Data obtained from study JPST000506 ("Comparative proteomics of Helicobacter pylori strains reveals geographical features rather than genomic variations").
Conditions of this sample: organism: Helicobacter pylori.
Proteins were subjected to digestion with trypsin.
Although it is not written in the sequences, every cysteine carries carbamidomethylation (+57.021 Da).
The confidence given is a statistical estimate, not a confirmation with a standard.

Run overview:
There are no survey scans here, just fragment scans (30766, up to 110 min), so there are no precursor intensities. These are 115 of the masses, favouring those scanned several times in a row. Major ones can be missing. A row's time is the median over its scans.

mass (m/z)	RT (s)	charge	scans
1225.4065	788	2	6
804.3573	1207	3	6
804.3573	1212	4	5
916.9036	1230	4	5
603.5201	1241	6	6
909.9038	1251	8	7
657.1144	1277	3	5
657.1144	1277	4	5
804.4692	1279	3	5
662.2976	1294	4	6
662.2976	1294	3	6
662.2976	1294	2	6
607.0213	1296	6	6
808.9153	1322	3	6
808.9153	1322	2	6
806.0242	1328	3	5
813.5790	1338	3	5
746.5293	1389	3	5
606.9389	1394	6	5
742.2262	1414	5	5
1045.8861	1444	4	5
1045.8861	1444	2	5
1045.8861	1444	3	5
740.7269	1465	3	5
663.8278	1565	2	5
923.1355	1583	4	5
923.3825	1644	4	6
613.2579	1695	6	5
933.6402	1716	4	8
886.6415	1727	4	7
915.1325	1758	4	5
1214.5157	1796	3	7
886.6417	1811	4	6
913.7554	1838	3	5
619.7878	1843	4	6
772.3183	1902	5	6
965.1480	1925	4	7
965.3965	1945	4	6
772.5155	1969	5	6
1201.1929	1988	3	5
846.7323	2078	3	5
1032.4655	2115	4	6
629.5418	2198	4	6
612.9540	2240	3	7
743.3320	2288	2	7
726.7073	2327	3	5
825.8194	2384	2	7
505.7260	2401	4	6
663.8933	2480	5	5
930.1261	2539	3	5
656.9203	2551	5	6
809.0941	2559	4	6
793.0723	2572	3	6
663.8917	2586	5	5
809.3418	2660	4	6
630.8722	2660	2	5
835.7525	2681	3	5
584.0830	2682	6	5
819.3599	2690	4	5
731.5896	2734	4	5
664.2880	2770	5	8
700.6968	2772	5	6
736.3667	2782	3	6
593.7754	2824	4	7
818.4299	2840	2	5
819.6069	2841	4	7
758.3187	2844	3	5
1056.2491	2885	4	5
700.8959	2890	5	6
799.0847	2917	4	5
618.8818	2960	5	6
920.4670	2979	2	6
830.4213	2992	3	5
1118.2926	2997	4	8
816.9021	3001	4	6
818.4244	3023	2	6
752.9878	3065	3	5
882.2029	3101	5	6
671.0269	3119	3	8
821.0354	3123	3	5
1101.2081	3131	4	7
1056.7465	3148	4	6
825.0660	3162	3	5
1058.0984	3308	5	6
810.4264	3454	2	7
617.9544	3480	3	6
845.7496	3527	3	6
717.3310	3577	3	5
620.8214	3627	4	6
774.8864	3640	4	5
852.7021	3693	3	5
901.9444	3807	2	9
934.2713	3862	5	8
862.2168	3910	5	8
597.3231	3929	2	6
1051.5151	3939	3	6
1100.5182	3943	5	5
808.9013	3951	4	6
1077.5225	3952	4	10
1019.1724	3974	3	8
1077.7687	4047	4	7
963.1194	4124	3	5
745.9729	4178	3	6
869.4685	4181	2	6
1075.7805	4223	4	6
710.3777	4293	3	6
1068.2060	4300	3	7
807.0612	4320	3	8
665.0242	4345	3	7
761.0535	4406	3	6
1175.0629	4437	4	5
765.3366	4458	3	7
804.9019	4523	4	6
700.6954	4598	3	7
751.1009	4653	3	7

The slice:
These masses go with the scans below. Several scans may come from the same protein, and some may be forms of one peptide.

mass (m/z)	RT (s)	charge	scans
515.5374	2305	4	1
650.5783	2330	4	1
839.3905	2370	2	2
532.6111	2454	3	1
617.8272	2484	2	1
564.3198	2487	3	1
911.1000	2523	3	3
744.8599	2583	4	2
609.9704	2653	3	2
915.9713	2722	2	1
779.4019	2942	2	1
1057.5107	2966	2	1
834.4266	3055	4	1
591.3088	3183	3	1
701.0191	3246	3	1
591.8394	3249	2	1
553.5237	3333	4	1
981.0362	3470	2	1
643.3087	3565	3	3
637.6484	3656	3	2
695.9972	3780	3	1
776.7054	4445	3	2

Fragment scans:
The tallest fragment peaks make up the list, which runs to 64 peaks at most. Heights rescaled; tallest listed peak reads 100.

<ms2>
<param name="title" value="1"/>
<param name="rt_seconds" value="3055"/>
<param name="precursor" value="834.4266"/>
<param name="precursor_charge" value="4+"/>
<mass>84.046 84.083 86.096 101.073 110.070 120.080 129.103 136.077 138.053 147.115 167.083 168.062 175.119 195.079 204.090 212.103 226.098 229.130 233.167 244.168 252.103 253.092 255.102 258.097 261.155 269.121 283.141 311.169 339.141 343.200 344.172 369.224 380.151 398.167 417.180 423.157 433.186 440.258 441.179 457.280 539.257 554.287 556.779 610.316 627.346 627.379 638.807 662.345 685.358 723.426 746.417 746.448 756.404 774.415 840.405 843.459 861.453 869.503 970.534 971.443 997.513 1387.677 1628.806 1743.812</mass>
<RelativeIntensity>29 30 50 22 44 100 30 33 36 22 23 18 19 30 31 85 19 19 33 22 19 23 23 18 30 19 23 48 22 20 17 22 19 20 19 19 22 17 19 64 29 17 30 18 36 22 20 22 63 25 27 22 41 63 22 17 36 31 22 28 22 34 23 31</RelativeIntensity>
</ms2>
Peak labels: 147.115 is y1 +K | 457.280 is y4 +PNV | 685.358 is y7 +GGN | 756.404 is y8 +A | 627.346 is b6 | 774.415 is b7 +F | 861.453 is b8 +S | 556.779 is b10²⁺ +HN | 1387.677 is b12 +M[+15.9949]Q | 1628.806 is b14 +LQ | 1743.812 is b15 +D | 129.103 is y1-H2O | 343.200 is y3-NH3 | 440.258 is y4-NH3 | 554.287 is y5-NH3 | 610.316 is b6-NH3 | 843.459 is b8-H2O | 971.443 is b17-H2O²⁺ | 269.121 is int GNP | 311.169 is int PNV | 339.141 is int SHN | 86.096 is L/I immonium | 110.070 is H immonium | 120.080 is F immonium
Interpretation: RLASQAFSHNM[+15.9949]QLQDESVFLFIAGGNPNVK, probability 90%
From: Zinc protease PqqE (pqqE, O25656)

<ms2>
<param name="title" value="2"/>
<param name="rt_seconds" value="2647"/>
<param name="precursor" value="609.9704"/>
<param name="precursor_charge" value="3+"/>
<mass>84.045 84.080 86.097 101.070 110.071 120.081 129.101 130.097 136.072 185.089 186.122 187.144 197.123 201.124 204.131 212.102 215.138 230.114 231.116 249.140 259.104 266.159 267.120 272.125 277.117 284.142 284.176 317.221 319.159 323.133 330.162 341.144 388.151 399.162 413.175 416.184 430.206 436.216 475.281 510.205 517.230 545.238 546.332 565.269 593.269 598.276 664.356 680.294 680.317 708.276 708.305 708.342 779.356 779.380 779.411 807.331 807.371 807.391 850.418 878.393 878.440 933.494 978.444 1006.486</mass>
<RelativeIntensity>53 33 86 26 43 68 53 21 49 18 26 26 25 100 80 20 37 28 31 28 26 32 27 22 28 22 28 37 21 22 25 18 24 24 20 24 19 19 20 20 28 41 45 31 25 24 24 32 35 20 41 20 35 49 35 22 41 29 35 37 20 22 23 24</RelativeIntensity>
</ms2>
Peak labels: none
Interpretation: none found

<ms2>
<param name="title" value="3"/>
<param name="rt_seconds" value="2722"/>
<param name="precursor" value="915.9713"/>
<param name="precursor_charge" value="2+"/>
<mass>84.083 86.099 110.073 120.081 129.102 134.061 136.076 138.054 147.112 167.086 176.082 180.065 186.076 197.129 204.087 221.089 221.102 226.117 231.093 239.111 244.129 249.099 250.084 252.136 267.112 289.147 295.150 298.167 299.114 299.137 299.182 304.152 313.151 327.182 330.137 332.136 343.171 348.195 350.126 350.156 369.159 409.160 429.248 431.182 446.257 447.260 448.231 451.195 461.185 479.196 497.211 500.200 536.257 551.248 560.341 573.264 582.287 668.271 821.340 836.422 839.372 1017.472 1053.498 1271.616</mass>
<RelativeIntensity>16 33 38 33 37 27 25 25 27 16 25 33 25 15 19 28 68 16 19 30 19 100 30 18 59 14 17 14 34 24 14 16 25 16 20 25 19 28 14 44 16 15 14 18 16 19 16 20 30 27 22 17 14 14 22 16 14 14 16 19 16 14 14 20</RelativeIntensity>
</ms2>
Peak labels: 147.112 is y1 +K | 348.195 is y3 +SN | 447.260 is y4 +V | 560.341 is y5 +I | 267.112 is b2 +EH | 497.211 is b4 +TE | 839.372 is b7 +IND | 1053.498 is b9 +LT | 1271.616 is b11 +FA | 129.102 is y1-H2O | 244.129 is y2-NH3 | 429.248 is y4-H2O | 249.099 is b2-H2O | 350.156 is b3-H2O | 479.196 is b4-H2O | 821.340 is b7-H2O | 239.111 is a2 | 86.099 is L/I immonium | 110.073 is H immonium | 120.081 is F immonium
Interpretation: EHTEINDLTFAIVSNK, probability 90%
From: a variant or close relative of Non-peptidase homolog YmxG (ymxG, O25371)

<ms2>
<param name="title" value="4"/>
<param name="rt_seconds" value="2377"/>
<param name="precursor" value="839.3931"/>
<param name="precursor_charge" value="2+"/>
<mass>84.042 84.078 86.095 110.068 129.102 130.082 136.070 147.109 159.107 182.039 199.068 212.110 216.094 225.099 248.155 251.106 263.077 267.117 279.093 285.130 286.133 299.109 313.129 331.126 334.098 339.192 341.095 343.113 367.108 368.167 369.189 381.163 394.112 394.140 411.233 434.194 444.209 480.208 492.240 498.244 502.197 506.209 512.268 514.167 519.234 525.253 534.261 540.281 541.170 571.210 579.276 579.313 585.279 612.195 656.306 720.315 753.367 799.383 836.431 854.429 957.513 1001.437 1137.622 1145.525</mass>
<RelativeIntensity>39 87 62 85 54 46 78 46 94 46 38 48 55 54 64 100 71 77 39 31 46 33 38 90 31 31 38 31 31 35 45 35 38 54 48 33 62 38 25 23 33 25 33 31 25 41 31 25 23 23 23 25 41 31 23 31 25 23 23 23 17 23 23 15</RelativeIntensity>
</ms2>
Peak labels: 753.367 is y6 | 854.429 is y7 +T | 1137.622 is y10 +AVI | 279.093 is b2 +DY | 541.170 is b4 +DM[+15.9949] | 612.195 is b5 +A | 129.102 is y1-H2O | 836.431 is y7-H2O | 251.106 is a2 | 86.095 is L/I immonium
Interpretation: DYDM[+15.9949]AVITNDIYTK, probability 90%
From: Urease accessory protein UreG (ureG, Q09066)

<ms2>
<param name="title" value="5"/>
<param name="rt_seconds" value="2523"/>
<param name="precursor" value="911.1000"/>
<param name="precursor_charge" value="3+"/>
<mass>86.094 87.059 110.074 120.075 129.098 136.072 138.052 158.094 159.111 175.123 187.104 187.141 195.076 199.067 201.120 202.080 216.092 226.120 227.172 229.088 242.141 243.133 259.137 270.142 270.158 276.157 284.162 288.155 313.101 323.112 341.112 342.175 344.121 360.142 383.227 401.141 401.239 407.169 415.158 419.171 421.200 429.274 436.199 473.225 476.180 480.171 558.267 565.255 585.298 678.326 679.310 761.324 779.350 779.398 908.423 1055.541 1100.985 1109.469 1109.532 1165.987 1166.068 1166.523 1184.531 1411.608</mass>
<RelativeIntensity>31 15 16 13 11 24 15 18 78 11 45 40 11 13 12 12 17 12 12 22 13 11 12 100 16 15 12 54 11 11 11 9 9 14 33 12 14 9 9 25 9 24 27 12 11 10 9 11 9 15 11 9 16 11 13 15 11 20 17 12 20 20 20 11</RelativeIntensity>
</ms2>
Peak labels: 436.199 is y3 +CTR | 678.326 is y5 +IE | 908.423 is y7 +ET | 1184.531 is y9 +EF | 1109.469 is y17²⁺ | 288.155 is b3 +SVT | 401.239 is b4 +L | 158.094 is y1-NH3 | 259.137 is y2-NH3 | 419.171 is y3-NH3 | 1166.523 is y9-H2O | 1100.985 is y17-NH3²⁺ | 270.142 is b3-H2O | 383.227 is b4-H2O | 159.111 is a2 | 243.133 is int IE | 342.175 is int INN | 473.225 is int ETIE | 86.094 is L/I immonium
Interpretation: SVTLINNENNERYEFETIECTR, probability 90%
From: a variant or close relative of Citrate synthase (gltA, P56062)

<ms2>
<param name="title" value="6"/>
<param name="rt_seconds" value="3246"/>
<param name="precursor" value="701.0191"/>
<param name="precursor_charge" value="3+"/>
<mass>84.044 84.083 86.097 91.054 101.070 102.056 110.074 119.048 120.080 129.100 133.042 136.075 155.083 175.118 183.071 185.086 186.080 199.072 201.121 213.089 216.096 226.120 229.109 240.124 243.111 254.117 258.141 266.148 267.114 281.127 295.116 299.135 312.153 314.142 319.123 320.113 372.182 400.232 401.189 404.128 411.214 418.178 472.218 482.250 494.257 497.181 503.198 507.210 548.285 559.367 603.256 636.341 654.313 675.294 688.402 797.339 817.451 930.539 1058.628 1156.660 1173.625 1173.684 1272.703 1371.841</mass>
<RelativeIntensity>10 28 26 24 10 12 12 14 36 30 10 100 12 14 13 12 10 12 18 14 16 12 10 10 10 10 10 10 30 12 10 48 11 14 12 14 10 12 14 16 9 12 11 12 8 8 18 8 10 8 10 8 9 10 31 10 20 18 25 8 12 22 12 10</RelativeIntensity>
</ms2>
Peak labels: 175.118 is y1 +R | 688.402 is y6 | 817.451 is y7 +E | 930.539 is y8 +I | 1058.628 is y9 +K | 1173.625 is y10 +D | 1272.703 is y11 +V | 299.135 is a2 | 404.128 is int GGCE | 84.044 is E-H2O immonium | 86.097 is L/I immonium | 102.056 is E immonium | 133.042 is C(cam) immonium | 136.075 is Y immonium
Interpretation: YYGGCEVVDKIESLAIER, probability 90%
From: Serine hydroxymethyltransferase (glyA, P56089)

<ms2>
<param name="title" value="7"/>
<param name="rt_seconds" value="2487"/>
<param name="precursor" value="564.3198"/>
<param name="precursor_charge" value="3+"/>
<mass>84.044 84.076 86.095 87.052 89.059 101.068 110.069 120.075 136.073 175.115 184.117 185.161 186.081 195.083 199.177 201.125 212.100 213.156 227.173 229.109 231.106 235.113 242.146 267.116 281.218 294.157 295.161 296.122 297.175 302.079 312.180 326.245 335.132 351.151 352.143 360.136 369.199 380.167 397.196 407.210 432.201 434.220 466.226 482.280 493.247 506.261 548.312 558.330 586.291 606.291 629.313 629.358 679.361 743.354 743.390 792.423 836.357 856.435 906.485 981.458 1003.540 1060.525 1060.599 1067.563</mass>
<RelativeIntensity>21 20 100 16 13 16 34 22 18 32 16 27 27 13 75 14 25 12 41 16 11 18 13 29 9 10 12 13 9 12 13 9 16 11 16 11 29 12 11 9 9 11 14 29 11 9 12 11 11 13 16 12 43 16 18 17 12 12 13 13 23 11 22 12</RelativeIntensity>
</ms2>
Peak labels: 175.115 is y1 +R | 312.180 is y2 +H | 369.199 is y3 +G | 482.280 is y4 +L | 629.313 is y5 +M[+15.9949] | 743.354 is y6 +N | 856.435 is y7 +L | 227.173 is b2 +IL | 326.245 is b3 +V | 679.361 is y6-CH4SO | 906.485 is y8-CH4SO | 1003.540 is y9-CH4SO | 199.177 is a2 | 84.044 is Q-NH3 immonium | 86.095 is L/I immonium | 110.069 is H immonium
Interpretation: ILVIQGPNLNM[+15.9949]LGHR, probability 99%
From: 3-dehydroquinate dehydratase (aroQ, Q48255)

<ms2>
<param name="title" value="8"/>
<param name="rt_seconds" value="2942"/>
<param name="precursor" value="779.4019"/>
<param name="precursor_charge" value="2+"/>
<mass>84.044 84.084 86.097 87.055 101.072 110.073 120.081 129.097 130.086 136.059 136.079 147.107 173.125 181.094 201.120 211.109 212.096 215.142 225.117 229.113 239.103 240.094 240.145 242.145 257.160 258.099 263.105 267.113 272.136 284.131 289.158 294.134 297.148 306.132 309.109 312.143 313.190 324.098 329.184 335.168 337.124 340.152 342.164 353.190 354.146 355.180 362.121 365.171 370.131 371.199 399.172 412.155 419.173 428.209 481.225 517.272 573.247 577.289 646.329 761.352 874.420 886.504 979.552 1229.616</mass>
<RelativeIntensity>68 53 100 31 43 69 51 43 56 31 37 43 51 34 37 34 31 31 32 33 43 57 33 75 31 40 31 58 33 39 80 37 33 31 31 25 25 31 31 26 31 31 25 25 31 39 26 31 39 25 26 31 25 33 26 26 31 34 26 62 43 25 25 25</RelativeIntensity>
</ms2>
Peak labels: 289.158 is y2 +NR | 517.272 is y4 +LD | 761.352 is y6 +DE | 874.420 is y7 +L | 1229.616 is y10 +QNL | 201.120 is b2 +SL | 329.184 is b3 +Q | 272.136 is y2-NH3 | 84.044 is E-H2O immonium | 86.097 is L/I immonium | 87.055 is N immonium | 101.072 is Q immonium
Interpretation: SLQQNLLDELDNR, probability 99%
From: Putative nickel-responsive regulator (C2R92_05755, A0A2T6SRB2) (or a close relative)

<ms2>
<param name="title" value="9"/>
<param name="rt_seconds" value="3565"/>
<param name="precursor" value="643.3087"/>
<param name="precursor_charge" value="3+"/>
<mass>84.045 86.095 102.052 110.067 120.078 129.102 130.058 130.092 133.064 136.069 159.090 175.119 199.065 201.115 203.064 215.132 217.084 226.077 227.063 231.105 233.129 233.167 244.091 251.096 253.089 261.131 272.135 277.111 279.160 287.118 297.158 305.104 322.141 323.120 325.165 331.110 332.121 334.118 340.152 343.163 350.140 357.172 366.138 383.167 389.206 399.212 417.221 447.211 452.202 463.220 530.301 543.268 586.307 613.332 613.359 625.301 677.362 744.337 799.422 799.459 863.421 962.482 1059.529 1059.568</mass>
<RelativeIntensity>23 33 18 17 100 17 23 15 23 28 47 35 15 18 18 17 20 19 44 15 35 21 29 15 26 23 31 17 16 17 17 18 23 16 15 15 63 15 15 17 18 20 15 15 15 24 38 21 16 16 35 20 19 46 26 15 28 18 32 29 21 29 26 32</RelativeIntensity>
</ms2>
Peak labels: 175.119 is y1 +R | 417.221 is y3 +QN | 530.301 is y4 +L | 863.421 is y6 +WM[+15.9949] | 203.064 is b2 +N[+0.9840]S | 350.140 is b3 +F | 463.220 is b4 +L | 272.135 is y2-NH3 | 399.212 is y3-H2O | 799.422 is y6-CH4SO | 962.482 is y7-CH4SO | 332.121 is b3-H2O | 322.141 is a3 | 343.163 is int QDV | 84.045 is Q-NH3 immonium | 86.095 is L/I immonium | 159.090 is W immonium
Interpretation: N[+0.9840]SFLQDVPYWM[+15.9949]LQNR, probability 95%
From: Tumor necrosis factor alpha-inducing protein (F7218_05740, A0A7K1P0X1)

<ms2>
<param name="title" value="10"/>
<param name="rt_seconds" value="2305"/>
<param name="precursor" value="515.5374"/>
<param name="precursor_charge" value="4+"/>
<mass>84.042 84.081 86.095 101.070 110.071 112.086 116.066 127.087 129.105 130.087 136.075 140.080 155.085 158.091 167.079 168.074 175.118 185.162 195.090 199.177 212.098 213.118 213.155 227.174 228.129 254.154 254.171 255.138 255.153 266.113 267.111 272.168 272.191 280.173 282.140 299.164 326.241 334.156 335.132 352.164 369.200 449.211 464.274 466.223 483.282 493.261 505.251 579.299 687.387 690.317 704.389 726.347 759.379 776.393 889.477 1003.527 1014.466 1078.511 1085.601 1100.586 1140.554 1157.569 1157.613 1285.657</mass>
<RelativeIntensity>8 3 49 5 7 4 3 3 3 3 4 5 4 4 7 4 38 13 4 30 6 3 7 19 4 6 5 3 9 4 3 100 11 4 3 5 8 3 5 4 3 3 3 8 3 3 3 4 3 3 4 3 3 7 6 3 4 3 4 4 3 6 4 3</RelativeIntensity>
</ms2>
Relative to scan 7, this peptide measures about 368.18 Da heavier. Recurring here: that scan's b2, b3 and y1.
Peak labels: 175.118 is y1 +R | 272.168 is y2 +P | 227.174 is b2 +IL | 326.241 is b3 +V | 158.091 is y1-NH3 | 199.177 is a2 | 86.095 is L/I immonium | 101.070 is Q immonium | 110.071 is H immonium | 112.086 is R-NH3 immonium
Interpretation: ILVIQGPNLNM[+15.9949]LGHRDPR, probability 90%
From: 3-dehydroquinate dehydratase (aroQ, Q48255)

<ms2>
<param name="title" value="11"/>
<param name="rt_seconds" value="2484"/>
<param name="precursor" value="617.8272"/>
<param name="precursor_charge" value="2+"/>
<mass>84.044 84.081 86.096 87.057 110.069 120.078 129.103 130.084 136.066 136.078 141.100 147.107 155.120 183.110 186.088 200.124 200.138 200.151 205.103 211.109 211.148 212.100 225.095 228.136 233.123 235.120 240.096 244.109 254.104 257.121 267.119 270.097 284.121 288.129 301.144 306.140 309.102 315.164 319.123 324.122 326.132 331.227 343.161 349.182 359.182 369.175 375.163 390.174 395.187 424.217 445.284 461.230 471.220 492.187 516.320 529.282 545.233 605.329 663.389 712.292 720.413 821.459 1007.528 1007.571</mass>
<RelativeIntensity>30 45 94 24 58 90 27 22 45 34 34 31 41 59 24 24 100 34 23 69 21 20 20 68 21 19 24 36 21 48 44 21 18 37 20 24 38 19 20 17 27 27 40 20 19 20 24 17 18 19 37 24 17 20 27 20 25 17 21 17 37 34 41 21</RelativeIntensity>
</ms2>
Peak labels: 445.284 is y4 | 516.320 is y5 +A | 663.389 is y6 +F | 720.413 is y7 +G | 821.459 is y8 +T | 1007.528 is y10 +DA | 228.136 is b2 +NL | 343.161 is b3 +D | 129.103 is y1-H2O | 211.109 is b2-NH3 | 87.057 is a1 | 200.138 is a2 | 84.081 is K-NH3 immonium | 86.096 is L/I immonium
Interpretation: NLDATGFANALK, probability 99%
From: a variant or close relative of M3 family oligoendopeptidase (F7218_01730, A0A7K1NZH6)

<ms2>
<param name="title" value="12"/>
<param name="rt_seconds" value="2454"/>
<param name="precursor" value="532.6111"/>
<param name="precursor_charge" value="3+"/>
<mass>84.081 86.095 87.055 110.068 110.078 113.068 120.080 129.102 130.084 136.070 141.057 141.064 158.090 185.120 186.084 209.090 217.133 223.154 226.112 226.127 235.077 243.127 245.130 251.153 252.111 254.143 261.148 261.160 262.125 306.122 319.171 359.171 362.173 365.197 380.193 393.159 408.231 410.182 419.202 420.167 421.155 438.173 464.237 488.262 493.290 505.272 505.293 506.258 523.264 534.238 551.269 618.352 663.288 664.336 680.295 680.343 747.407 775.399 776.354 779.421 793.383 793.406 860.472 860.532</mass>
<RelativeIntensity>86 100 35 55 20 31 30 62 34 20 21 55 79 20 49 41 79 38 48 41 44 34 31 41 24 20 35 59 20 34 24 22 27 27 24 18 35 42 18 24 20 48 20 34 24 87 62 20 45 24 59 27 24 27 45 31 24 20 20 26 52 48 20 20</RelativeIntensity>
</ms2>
Peak labels: 261.160 is y2 +NK | 408.231 is y3 +F | 505.272 is y4 +P | 618.352 is y5 +I | 747.407 is y6 +E | 860.472 is y7 +I | 186.084 is b2 +NA | 129.102 is y1-H2O | 130.084 is y1-NH3 | 365.197 is y6-H2O²⁺ | 87.055 is a1 | 158.090 is a2 | 359.171 is int PFN | 380.193 is int HIE | 84.081 is K-NH3 immonium | 86.095 is L/I immonium | 110.068 is H immonium | 120.080 is F immonium
Interpretation: NALDANHIEIPFNK, probability 99%
From: Mechanosensitive ion channel family protein (HK440_05505, A0AAE7AP32)

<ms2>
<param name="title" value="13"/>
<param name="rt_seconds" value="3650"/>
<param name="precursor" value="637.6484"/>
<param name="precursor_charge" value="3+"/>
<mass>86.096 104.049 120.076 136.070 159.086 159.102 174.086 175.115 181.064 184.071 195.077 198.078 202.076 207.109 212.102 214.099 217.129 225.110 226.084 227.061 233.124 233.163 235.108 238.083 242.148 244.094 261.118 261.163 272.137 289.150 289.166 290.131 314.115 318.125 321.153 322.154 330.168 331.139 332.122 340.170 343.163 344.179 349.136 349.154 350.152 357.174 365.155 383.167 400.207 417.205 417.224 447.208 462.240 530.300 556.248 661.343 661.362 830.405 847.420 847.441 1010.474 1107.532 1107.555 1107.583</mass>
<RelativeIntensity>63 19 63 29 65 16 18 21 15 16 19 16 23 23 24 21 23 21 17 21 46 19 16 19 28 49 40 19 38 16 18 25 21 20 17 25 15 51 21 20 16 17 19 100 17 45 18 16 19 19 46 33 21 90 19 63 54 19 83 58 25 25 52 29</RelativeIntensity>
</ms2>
Peak labels: 289.166 is y2 +NR | 417.224 is y3 +Q | 530.300 is y4 +L | 661.343 is y5 +M | 847.420 is y6 +W | 1010.474 is y7 +Y | 1107.532 is y8 +P | 349.154 is b3 +NSF | 462.240 is b4 +L | 272.137 is y2-NH3 | 830.405 is y6-NH3 | 184.071 is b2-H2O | 331.139 is b3-H2O | 332.122 is b3-NH3 | 174.086 is a2 | 321.153 is a3 | 343.163 is int QDV | 357.174 is int LQD | 86.096 is L/I immonium
Interpretation: NSFLQDVPYWMLQNR, probability 99%
From: Tumor necrosis factor alpha-inducing protein (F7218_05740, A0A7K1P0X1)

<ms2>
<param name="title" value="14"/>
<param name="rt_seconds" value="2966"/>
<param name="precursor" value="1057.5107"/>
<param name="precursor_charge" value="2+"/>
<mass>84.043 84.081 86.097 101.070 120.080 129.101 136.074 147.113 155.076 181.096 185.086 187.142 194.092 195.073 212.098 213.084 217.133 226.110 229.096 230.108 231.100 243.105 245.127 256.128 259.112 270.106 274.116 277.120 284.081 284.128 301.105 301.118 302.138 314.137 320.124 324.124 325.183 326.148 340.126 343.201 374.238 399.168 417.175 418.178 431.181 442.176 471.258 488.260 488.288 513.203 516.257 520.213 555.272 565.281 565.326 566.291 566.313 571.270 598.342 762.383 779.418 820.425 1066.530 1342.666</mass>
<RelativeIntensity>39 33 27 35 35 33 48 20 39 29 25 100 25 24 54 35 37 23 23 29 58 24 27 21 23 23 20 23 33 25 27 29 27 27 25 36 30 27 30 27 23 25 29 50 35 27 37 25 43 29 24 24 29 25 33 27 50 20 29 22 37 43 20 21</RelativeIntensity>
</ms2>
Peak labels: 147.113 is y1 +K | 374.238 is y3 +NL | 488.288 is y4 +N | 779.418 is y6 +YQ | 1066.530 is y9 +ESA | 1342.666 is y11 +EF | 343.201 is b3 +TLQ | 471.258 is y4-NH3 | 762.383 is y6-NH3 | 325.183 is b3-H2O | 555.272 is b5-H2O | 187.142 is a2 | 284.128 is int TEA-H2O | 302.138 is int TEA | 84.081 is K-NH3 immonium | 86.097 is L/I immonium | 120.080 is F immonium | 136.074 is Y immonium
Interpretation: TLQTEAQEFESAYQNNLK, probability 90%
From: M3 family oligoendopeptidase (F7218_01730, A0A7K1NZH6)

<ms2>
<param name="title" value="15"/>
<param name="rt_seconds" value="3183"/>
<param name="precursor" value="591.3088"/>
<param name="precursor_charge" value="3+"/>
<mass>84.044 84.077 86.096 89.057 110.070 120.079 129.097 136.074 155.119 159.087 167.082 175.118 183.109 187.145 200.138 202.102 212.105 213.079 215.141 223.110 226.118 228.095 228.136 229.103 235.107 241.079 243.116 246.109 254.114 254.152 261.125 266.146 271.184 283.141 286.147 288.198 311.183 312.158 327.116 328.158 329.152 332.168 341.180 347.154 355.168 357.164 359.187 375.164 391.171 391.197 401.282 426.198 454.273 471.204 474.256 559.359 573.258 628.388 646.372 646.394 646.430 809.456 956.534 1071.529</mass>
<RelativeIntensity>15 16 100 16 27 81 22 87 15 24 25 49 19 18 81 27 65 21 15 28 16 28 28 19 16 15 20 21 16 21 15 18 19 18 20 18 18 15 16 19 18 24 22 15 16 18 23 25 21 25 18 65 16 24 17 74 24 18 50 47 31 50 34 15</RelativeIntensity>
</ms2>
Peak labels: 175.118 is y1 +R | 288.198 is y2 +L | 401.282 is y3 +I | 559.359 is y5 +GT | 646.394 is y6 +S | 809.456 is y7 +Y | 956.534 is y8 +F | 1071.529 is y9 +D | 228.136 is b2 +NL | 391.197 is b3 +Y | 628.388 is y6-H2O | 200.138 is a2 | 246.109 is int SGT | 375.164 is int YPN | 426.198 is int PNVD | 86.096 is L/I immonium | 120.079 is F immonium | 136.074 is Y immonium
Interpretation: NLYPNVDFYSGTILR, probability 99%
From: Citrate synthase (gltA, P56062)

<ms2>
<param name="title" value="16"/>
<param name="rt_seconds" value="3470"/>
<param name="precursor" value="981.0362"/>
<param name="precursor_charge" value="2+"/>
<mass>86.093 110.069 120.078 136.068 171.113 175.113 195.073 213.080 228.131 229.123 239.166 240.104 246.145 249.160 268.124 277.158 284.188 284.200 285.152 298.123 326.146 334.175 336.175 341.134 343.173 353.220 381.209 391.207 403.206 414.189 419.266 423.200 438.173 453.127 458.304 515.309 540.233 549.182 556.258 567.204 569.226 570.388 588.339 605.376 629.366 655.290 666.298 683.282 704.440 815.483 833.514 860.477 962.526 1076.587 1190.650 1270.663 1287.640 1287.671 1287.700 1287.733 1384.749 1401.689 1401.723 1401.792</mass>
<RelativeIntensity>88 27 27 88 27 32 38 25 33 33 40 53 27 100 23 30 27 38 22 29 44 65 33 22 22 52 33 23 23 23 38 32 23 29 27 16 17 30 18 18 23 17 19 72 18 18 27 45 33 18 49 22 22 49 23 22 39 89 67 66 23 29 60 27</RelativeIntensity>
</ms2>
Peak labels: 458.304 is y4 | 605.376 is y5 +F | 704.440 is y6 +V | 962.526 is y8 +EE | 1076.587 is y9 +N | 1287.671 is y11 +PN | 1401.723 is y12 +N | 171.113 is b2 +LG | 284.200 is b3 +I | 588.339 is y5-NH3 | 815.483 is y7-H2O | 1270.663 is y11-NH3 | 326.146 is int NPN | 334.175 is int GIY
Interpretation: LGIYINPNNEEVFALVR, probability 99%
From: Tumor necrosis factor alpha-inducing protein (F7218_05740, A0A7K1P0X1)

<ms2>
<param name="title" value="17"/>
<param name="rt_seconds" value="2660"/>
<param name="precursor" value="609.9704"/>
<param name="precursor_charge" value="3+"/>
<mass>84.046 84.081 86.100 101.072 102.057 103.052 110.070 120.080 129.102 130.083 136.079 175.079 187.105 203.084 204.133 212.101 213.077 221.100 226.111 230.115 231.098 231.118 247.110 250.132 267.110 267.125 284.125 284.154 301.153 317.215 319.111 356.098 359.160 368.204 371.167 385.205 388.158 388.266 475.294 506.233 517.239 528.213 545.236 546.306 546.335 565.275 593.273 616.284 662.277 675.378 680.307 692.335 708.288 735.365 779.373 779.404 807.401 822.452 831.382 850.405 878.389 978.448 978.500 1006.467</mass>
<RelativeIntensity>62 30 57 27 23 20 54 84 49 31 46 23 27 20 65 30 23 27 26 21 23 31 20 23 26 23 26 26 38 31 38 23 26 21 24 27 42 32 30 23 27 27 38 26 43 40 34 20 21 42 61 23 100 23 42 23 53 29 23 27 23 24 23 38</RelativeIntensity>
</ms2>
Peak labels: none
Interpretation: unassigned

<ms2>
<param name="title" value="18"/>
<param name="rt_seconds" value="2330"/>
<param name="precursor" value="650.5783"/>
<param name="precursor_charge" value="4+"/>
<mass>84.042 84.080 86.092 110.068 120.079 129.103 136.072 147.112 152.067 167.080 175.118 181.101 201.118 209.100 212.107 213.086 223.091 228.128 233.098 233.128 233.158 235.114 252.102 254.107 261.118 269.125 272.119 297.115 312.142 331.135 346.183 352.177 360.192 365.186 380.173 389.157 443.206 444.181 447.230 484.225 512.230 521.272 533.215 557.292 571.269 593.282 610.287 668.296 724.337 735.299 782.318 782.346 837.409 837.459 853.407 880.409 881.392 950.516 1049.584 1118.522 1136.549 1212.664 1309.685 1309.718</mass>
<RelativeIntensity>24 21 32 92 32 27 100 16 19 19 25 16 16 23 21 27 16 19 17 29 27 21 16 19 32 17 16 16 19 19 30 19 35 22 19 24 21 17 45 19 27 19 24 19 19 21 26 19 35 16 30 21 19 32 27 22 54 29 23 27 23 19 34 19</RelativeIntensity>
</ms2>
Peak labels: 175.118 is y1 +R | 346.183 is y3 +GN | 447.230 is y4 +T | 610.287 is y5 +Y | 724.337 is y6 +N | 837.409 is y7 +L | 950.516 is y8 +L | 1049.584 is y9 +V | 1309.685 is y11 +PY | 297.115 is b4-NH3 | 443.206 is b5-H2O | 444.181 is b5-NH3 | 782.318 is b9-NH3 | 880.409 is b10-H2O | 881.392 is b10-NH3 | 360.192 is int PYV | 120.079 is F immonium
Interpretation: QGGAFSHGGVPSAHPYVLLNYTGNR, probability 90%
From: M3 family oligoendopeptidase (F7218_01730, A0A7K1NZH6)

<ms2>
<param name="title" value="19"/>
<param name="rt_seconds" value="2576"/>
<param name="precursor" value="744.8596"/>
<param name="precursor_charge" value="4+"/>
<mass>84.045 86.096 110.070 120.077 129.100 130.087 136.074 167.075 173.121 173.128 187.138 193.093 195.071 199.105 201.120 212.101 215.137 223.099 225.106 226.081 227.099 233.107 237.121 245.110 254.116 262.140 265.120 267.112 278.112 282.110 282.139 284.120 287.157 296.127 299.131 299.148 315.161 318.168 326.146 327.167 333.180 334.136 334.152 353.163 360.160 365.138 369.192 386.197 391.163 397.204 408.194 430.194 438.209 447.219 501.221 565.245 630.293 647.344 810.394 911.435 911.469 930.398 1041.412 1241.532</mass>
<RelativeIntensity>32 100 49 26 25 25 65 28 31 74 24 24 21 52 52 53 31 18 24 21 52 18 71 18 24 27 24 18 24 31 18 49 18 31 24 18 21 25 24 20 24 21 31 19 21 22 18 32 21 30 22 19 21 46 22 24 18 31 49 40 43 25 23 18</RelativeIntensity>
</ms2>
Peak labels: 262.140 is y2 +DK | 333.180 is y3 +A | 447.219 is y4 +N | 647.344 is y6 +SL | 810.394 is y7 +Y | 911.435 is y8 +T | 201.120 is b2 +SL | 129.100 is y1-H2O | 130.087 is y1-NH3 | 245.110 is y2-NH3 | 315.161 is y3-H2O | 430.194 is y4-NH3 | 1241.532 is b11-NH3 | 173.128 is a2 | 326.146 is int THS | 397.204 is int PEGL | 84.045 is E-H2O immonium | 86.096 is L/I immonium | 110.070 is H immonium | 136.074 is Y immonium
Interpretation: SLQNM[+15.9949]THSTQNPNSPEGLLTYSLNADK, probability 90%
From: Outer membrane protein HopM (hopM_2, A0A238GWV5)

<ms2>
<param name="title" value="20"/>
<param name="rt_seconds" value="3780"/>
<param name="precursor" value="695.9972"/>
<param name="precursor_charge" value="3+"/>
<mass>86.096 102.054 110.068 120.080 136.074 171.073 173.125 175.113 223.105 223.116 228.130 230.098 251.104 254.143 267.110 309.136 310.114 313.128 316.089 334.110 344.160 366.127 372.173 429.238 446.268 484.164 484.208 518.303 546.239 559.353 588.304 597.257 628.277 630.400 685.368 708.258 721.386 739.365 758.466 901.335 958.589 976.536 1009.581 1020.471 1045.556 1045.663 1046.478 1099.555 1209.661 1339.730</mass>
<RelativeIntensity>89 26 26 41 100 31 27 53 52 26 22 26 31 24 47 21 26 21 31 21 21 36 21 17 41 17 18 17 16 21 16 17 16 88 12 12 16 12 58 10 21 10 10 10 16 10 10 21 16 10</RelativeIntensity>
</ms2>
Peak labels: 446.268 is y4 | 559.353 is y5 +I | 630.400 is y6 +A | 758.466 is y7 +Q | 958.589 is y9 +SL | 1339.730 is y12 +MYS | 251.104 is b2 +SY | 366.127 is b3 +D | 429.238 is y4-NH3 | 223.105 is a2 | 334.110 is int DMS | 86.096 is L/I immonium | 136.074 is Y immonium
Interpretation: SYDMSYMYSSLQAISAIR, probability 80%; alternatively something unlisted, probability 20%

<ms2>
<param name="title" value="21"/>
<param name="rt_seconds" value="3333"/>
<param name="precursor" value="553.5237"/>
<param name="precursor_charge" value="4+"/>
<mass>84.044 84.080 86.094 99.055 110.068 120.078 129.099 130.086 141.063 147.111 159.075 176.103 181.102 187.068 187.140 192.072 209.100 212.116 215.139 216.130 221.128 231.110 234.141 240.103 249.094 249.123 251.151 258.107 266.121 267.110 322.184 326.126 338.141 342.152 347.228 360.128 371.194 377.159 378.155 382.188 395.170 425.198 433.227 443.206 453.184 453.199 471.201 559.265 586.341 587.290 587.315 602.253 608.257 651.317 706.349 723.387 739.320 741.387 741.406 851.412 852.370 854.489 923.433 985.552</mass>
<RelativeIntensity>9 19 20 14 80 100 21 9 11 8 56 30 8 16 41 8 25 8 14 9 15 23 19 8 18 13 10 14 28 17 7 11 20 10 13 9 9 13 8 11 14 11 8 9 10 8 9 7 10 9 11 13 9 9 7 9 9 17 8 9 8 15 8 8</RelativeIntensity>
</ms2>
Peak labels: 147.111 is y1 +K | 234.141 is y2 +S | 347.228 is y3 +L | 741.387 is y6 +HQE | 371.194 is y6²⁺ | 854.489 is y7 +I | 187.068 is b2 +DA | 443.206 is b8²⁺ | 453.199 is b12³⁺ | 130.086 is y1-NH3 | 216.130 is y2-H2O | 587.290 is y5-NH3 | 723.387 is y6-H2O | 159.075 is a2 | 322.184 is int IAH | 326.126 is int GHM | 338.141 is int AHE | 342.152 is int FGH | 382.188 is int HMI | 84.044 is E-H2O immonium | 84.080 is K-NH3 immonium | 86.094 is L/I immonium | 110.068 is H immonium | 120.078 is F immonium
Interpretation: DAFTIAHEFGHMIHQELSK, probability 90%
From: M3 family oligoendopeptidase (F7218_01730, A0A7K1NZH6)

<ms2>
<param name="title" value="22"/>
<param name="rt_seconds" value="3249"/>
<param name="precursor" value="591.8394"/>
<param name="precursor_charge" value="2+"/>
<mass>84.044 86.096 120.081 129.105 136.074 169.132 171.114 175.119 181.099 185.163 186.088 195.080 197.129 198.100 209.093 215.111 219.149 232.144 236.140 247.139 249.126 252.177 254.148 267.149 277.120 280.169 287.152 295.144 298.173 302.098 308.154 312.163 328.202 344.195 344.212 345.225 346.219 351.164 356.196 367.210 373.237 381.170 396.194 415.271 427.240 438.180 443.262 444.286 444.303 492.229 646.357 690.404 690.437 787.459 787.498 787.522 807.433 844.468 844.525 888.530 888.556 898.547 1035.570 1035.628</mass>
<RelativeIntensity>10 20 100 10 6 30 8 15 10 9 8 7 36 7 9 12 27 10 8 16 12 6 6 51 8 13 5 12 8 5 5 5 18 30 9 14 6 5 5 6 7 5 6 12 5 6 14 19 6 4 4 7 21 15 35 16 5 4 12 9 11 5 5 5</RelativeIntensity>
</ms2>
Peak labels: 175.119 is y1 +R | 232.144 is y2 +G | 345.225 is y3 +I | 444.286 is y4 +V | 690.437 is y6 +VF | 888.530 is y8 +TP | 295.144 is b2 +FF | 396.194 is b3 +T | 215.111 is y2-NH3 | 328.202 is y3-NH3 | 267.149 is a2 | 344.195 is int PVF | 86.096 is L/I immonium | 120.081 is F immonium
Interpretation: FFTPVFVIGR, probability 99%
From: Citrate synthase (gltA, P56062)

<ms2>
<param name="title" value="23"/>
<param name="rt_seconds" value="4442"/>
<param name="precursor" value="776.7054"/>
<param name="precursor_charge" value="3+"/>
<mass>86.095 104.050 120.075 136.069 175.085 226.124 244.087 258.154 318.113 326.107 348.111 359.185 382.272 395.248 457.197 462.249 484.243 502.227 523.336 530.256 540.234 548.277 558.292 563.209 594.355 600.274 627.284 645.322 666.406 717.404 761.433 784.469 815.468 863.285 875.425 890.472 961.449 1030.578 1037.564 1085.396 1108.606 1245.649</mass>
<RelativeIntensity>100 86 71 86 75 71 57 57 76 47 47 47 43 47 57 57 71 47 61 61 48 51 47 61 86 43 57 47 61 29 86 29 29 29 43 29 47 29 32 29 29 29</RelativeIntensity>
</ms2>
Peak labels: 462.249 is y4 | 761.433 is y7 +SVL | 890.472 is y8 +E | 1037.564 is y9 +F | 1108.606 is y10 +A | 530.256 is b5 | 86.095 is L/I immonium | 104.050 is M immonium
Interpretation: VLADMAMNDMQAFESVLESVK, probability 90%
From: Large ribosomal subunit protein bL20 (rplT, A0A0L0Q7E5)

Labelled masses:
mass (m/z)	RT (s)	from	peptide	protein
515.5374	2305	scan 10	ILVIQGPNLNM[+15.9949]LGHRDPR	aroQ
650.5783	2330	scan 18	QGGAFSHGGVPSAHPYVLLNYTGNR	M3 family oligoendopeptidase (A0A7K1NZH6)
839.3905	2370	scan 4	DYDM[+15.9949]AVITNDIYTK	ureG
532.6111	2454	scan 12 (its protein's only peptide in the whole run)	NALDANHIEIPFNK	Mechanosensitive ion channel family protein (A0AAE7AP32) (rests on one peptide)
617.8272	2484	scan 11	NLDATGFANALK	a variant or close relative of M3 family oligoendopeptidase (A0A7K1NZH6)
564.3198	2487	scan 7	ILVIQGPNLNM[+15.9949]LGHR	aroQ
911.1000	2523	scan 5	SVTLINNENNERYEFETIECTR	a variant or close relative of gltA
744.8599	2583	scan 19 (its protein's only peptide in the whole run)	SLQNM[+15.9949]THSTQNPNSPEGLLTYSLNADK	Outer membrane protein HopM (A0A238GWV5) (rests on one peptide)
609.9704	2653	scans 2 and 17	not assigned	-
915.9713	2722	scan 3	EHTEINDLTFAIVSNK	a variant or close relative of ymxG
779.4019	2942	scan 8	SLQQNLLDELDNR	Putative nickel-responsive regulator (A0A2T6SRB2) (or a close relative)
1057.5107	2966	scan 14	TLQTEAQEFESAYQNNLK	M3 family oligoendopeptidase (A0A7K1NZH6)
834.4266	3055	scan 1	RLASQAFSHNM[+15.9949]QLQDESVFLFIAGGNPNVK	pqqE
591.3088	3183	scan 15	NLYPNVDFYSGTILR	gltA
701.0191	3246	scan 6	YYGGCEVVDKIESLAIER	glyA
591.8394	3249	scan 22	FFTPVFVIGR	gltA
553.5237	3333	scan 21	DAFTIAHEFGHMIHQELSK	M3 family oligoendopeptidase (A0A7K1NZH6)
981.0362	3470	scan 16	LGIYINPNNEEVFALVR	Tumor necrosis factor alpha-inducing protein (A0A7K1P0X1)
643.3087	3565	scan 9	N[+0.9840]SFLQDVPYWM[+15.9949]LQNR	Tumor necrosis factor alpha-inducing protein (A0A7K1P0X1)
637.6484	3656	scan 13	NSFLQDVPYWMLQNR	Tumor necrosis factor alpha-inducing protein (A0A7K1P0X1)
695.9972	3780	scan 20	SYDMSYMYSSLQAISAIR (uncertain)	-
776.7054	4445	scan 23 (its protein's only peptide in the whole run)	VLADMAMNDMQAFESVLESVK	rplT (rests on one peptide)

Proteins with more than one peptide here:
- Scans 5, 15 and 22: 3 peptides of Citrate synthase (gltA, P56062) or of its close relatives.
- Scans 7 and 10: 2 peptides of 3-dehydroquinate dehydratase (aroQ, Q48255). These scans cover residues 3-20 of its 167 residues.
- Scans 9, 13 and 16: 2 peptides of Tumor necrosis factor alpha-inducing protein (F7218_05740, A0A7K1P0X1). These scans cover residues 34-48 and 127-143 of its 192 residues.
- Scans 11, 14, 18 and 21: 4 peptides of M3 family oligoendopeptidase (F7218_01730, A0A7K1NZH6) or of its close relatives.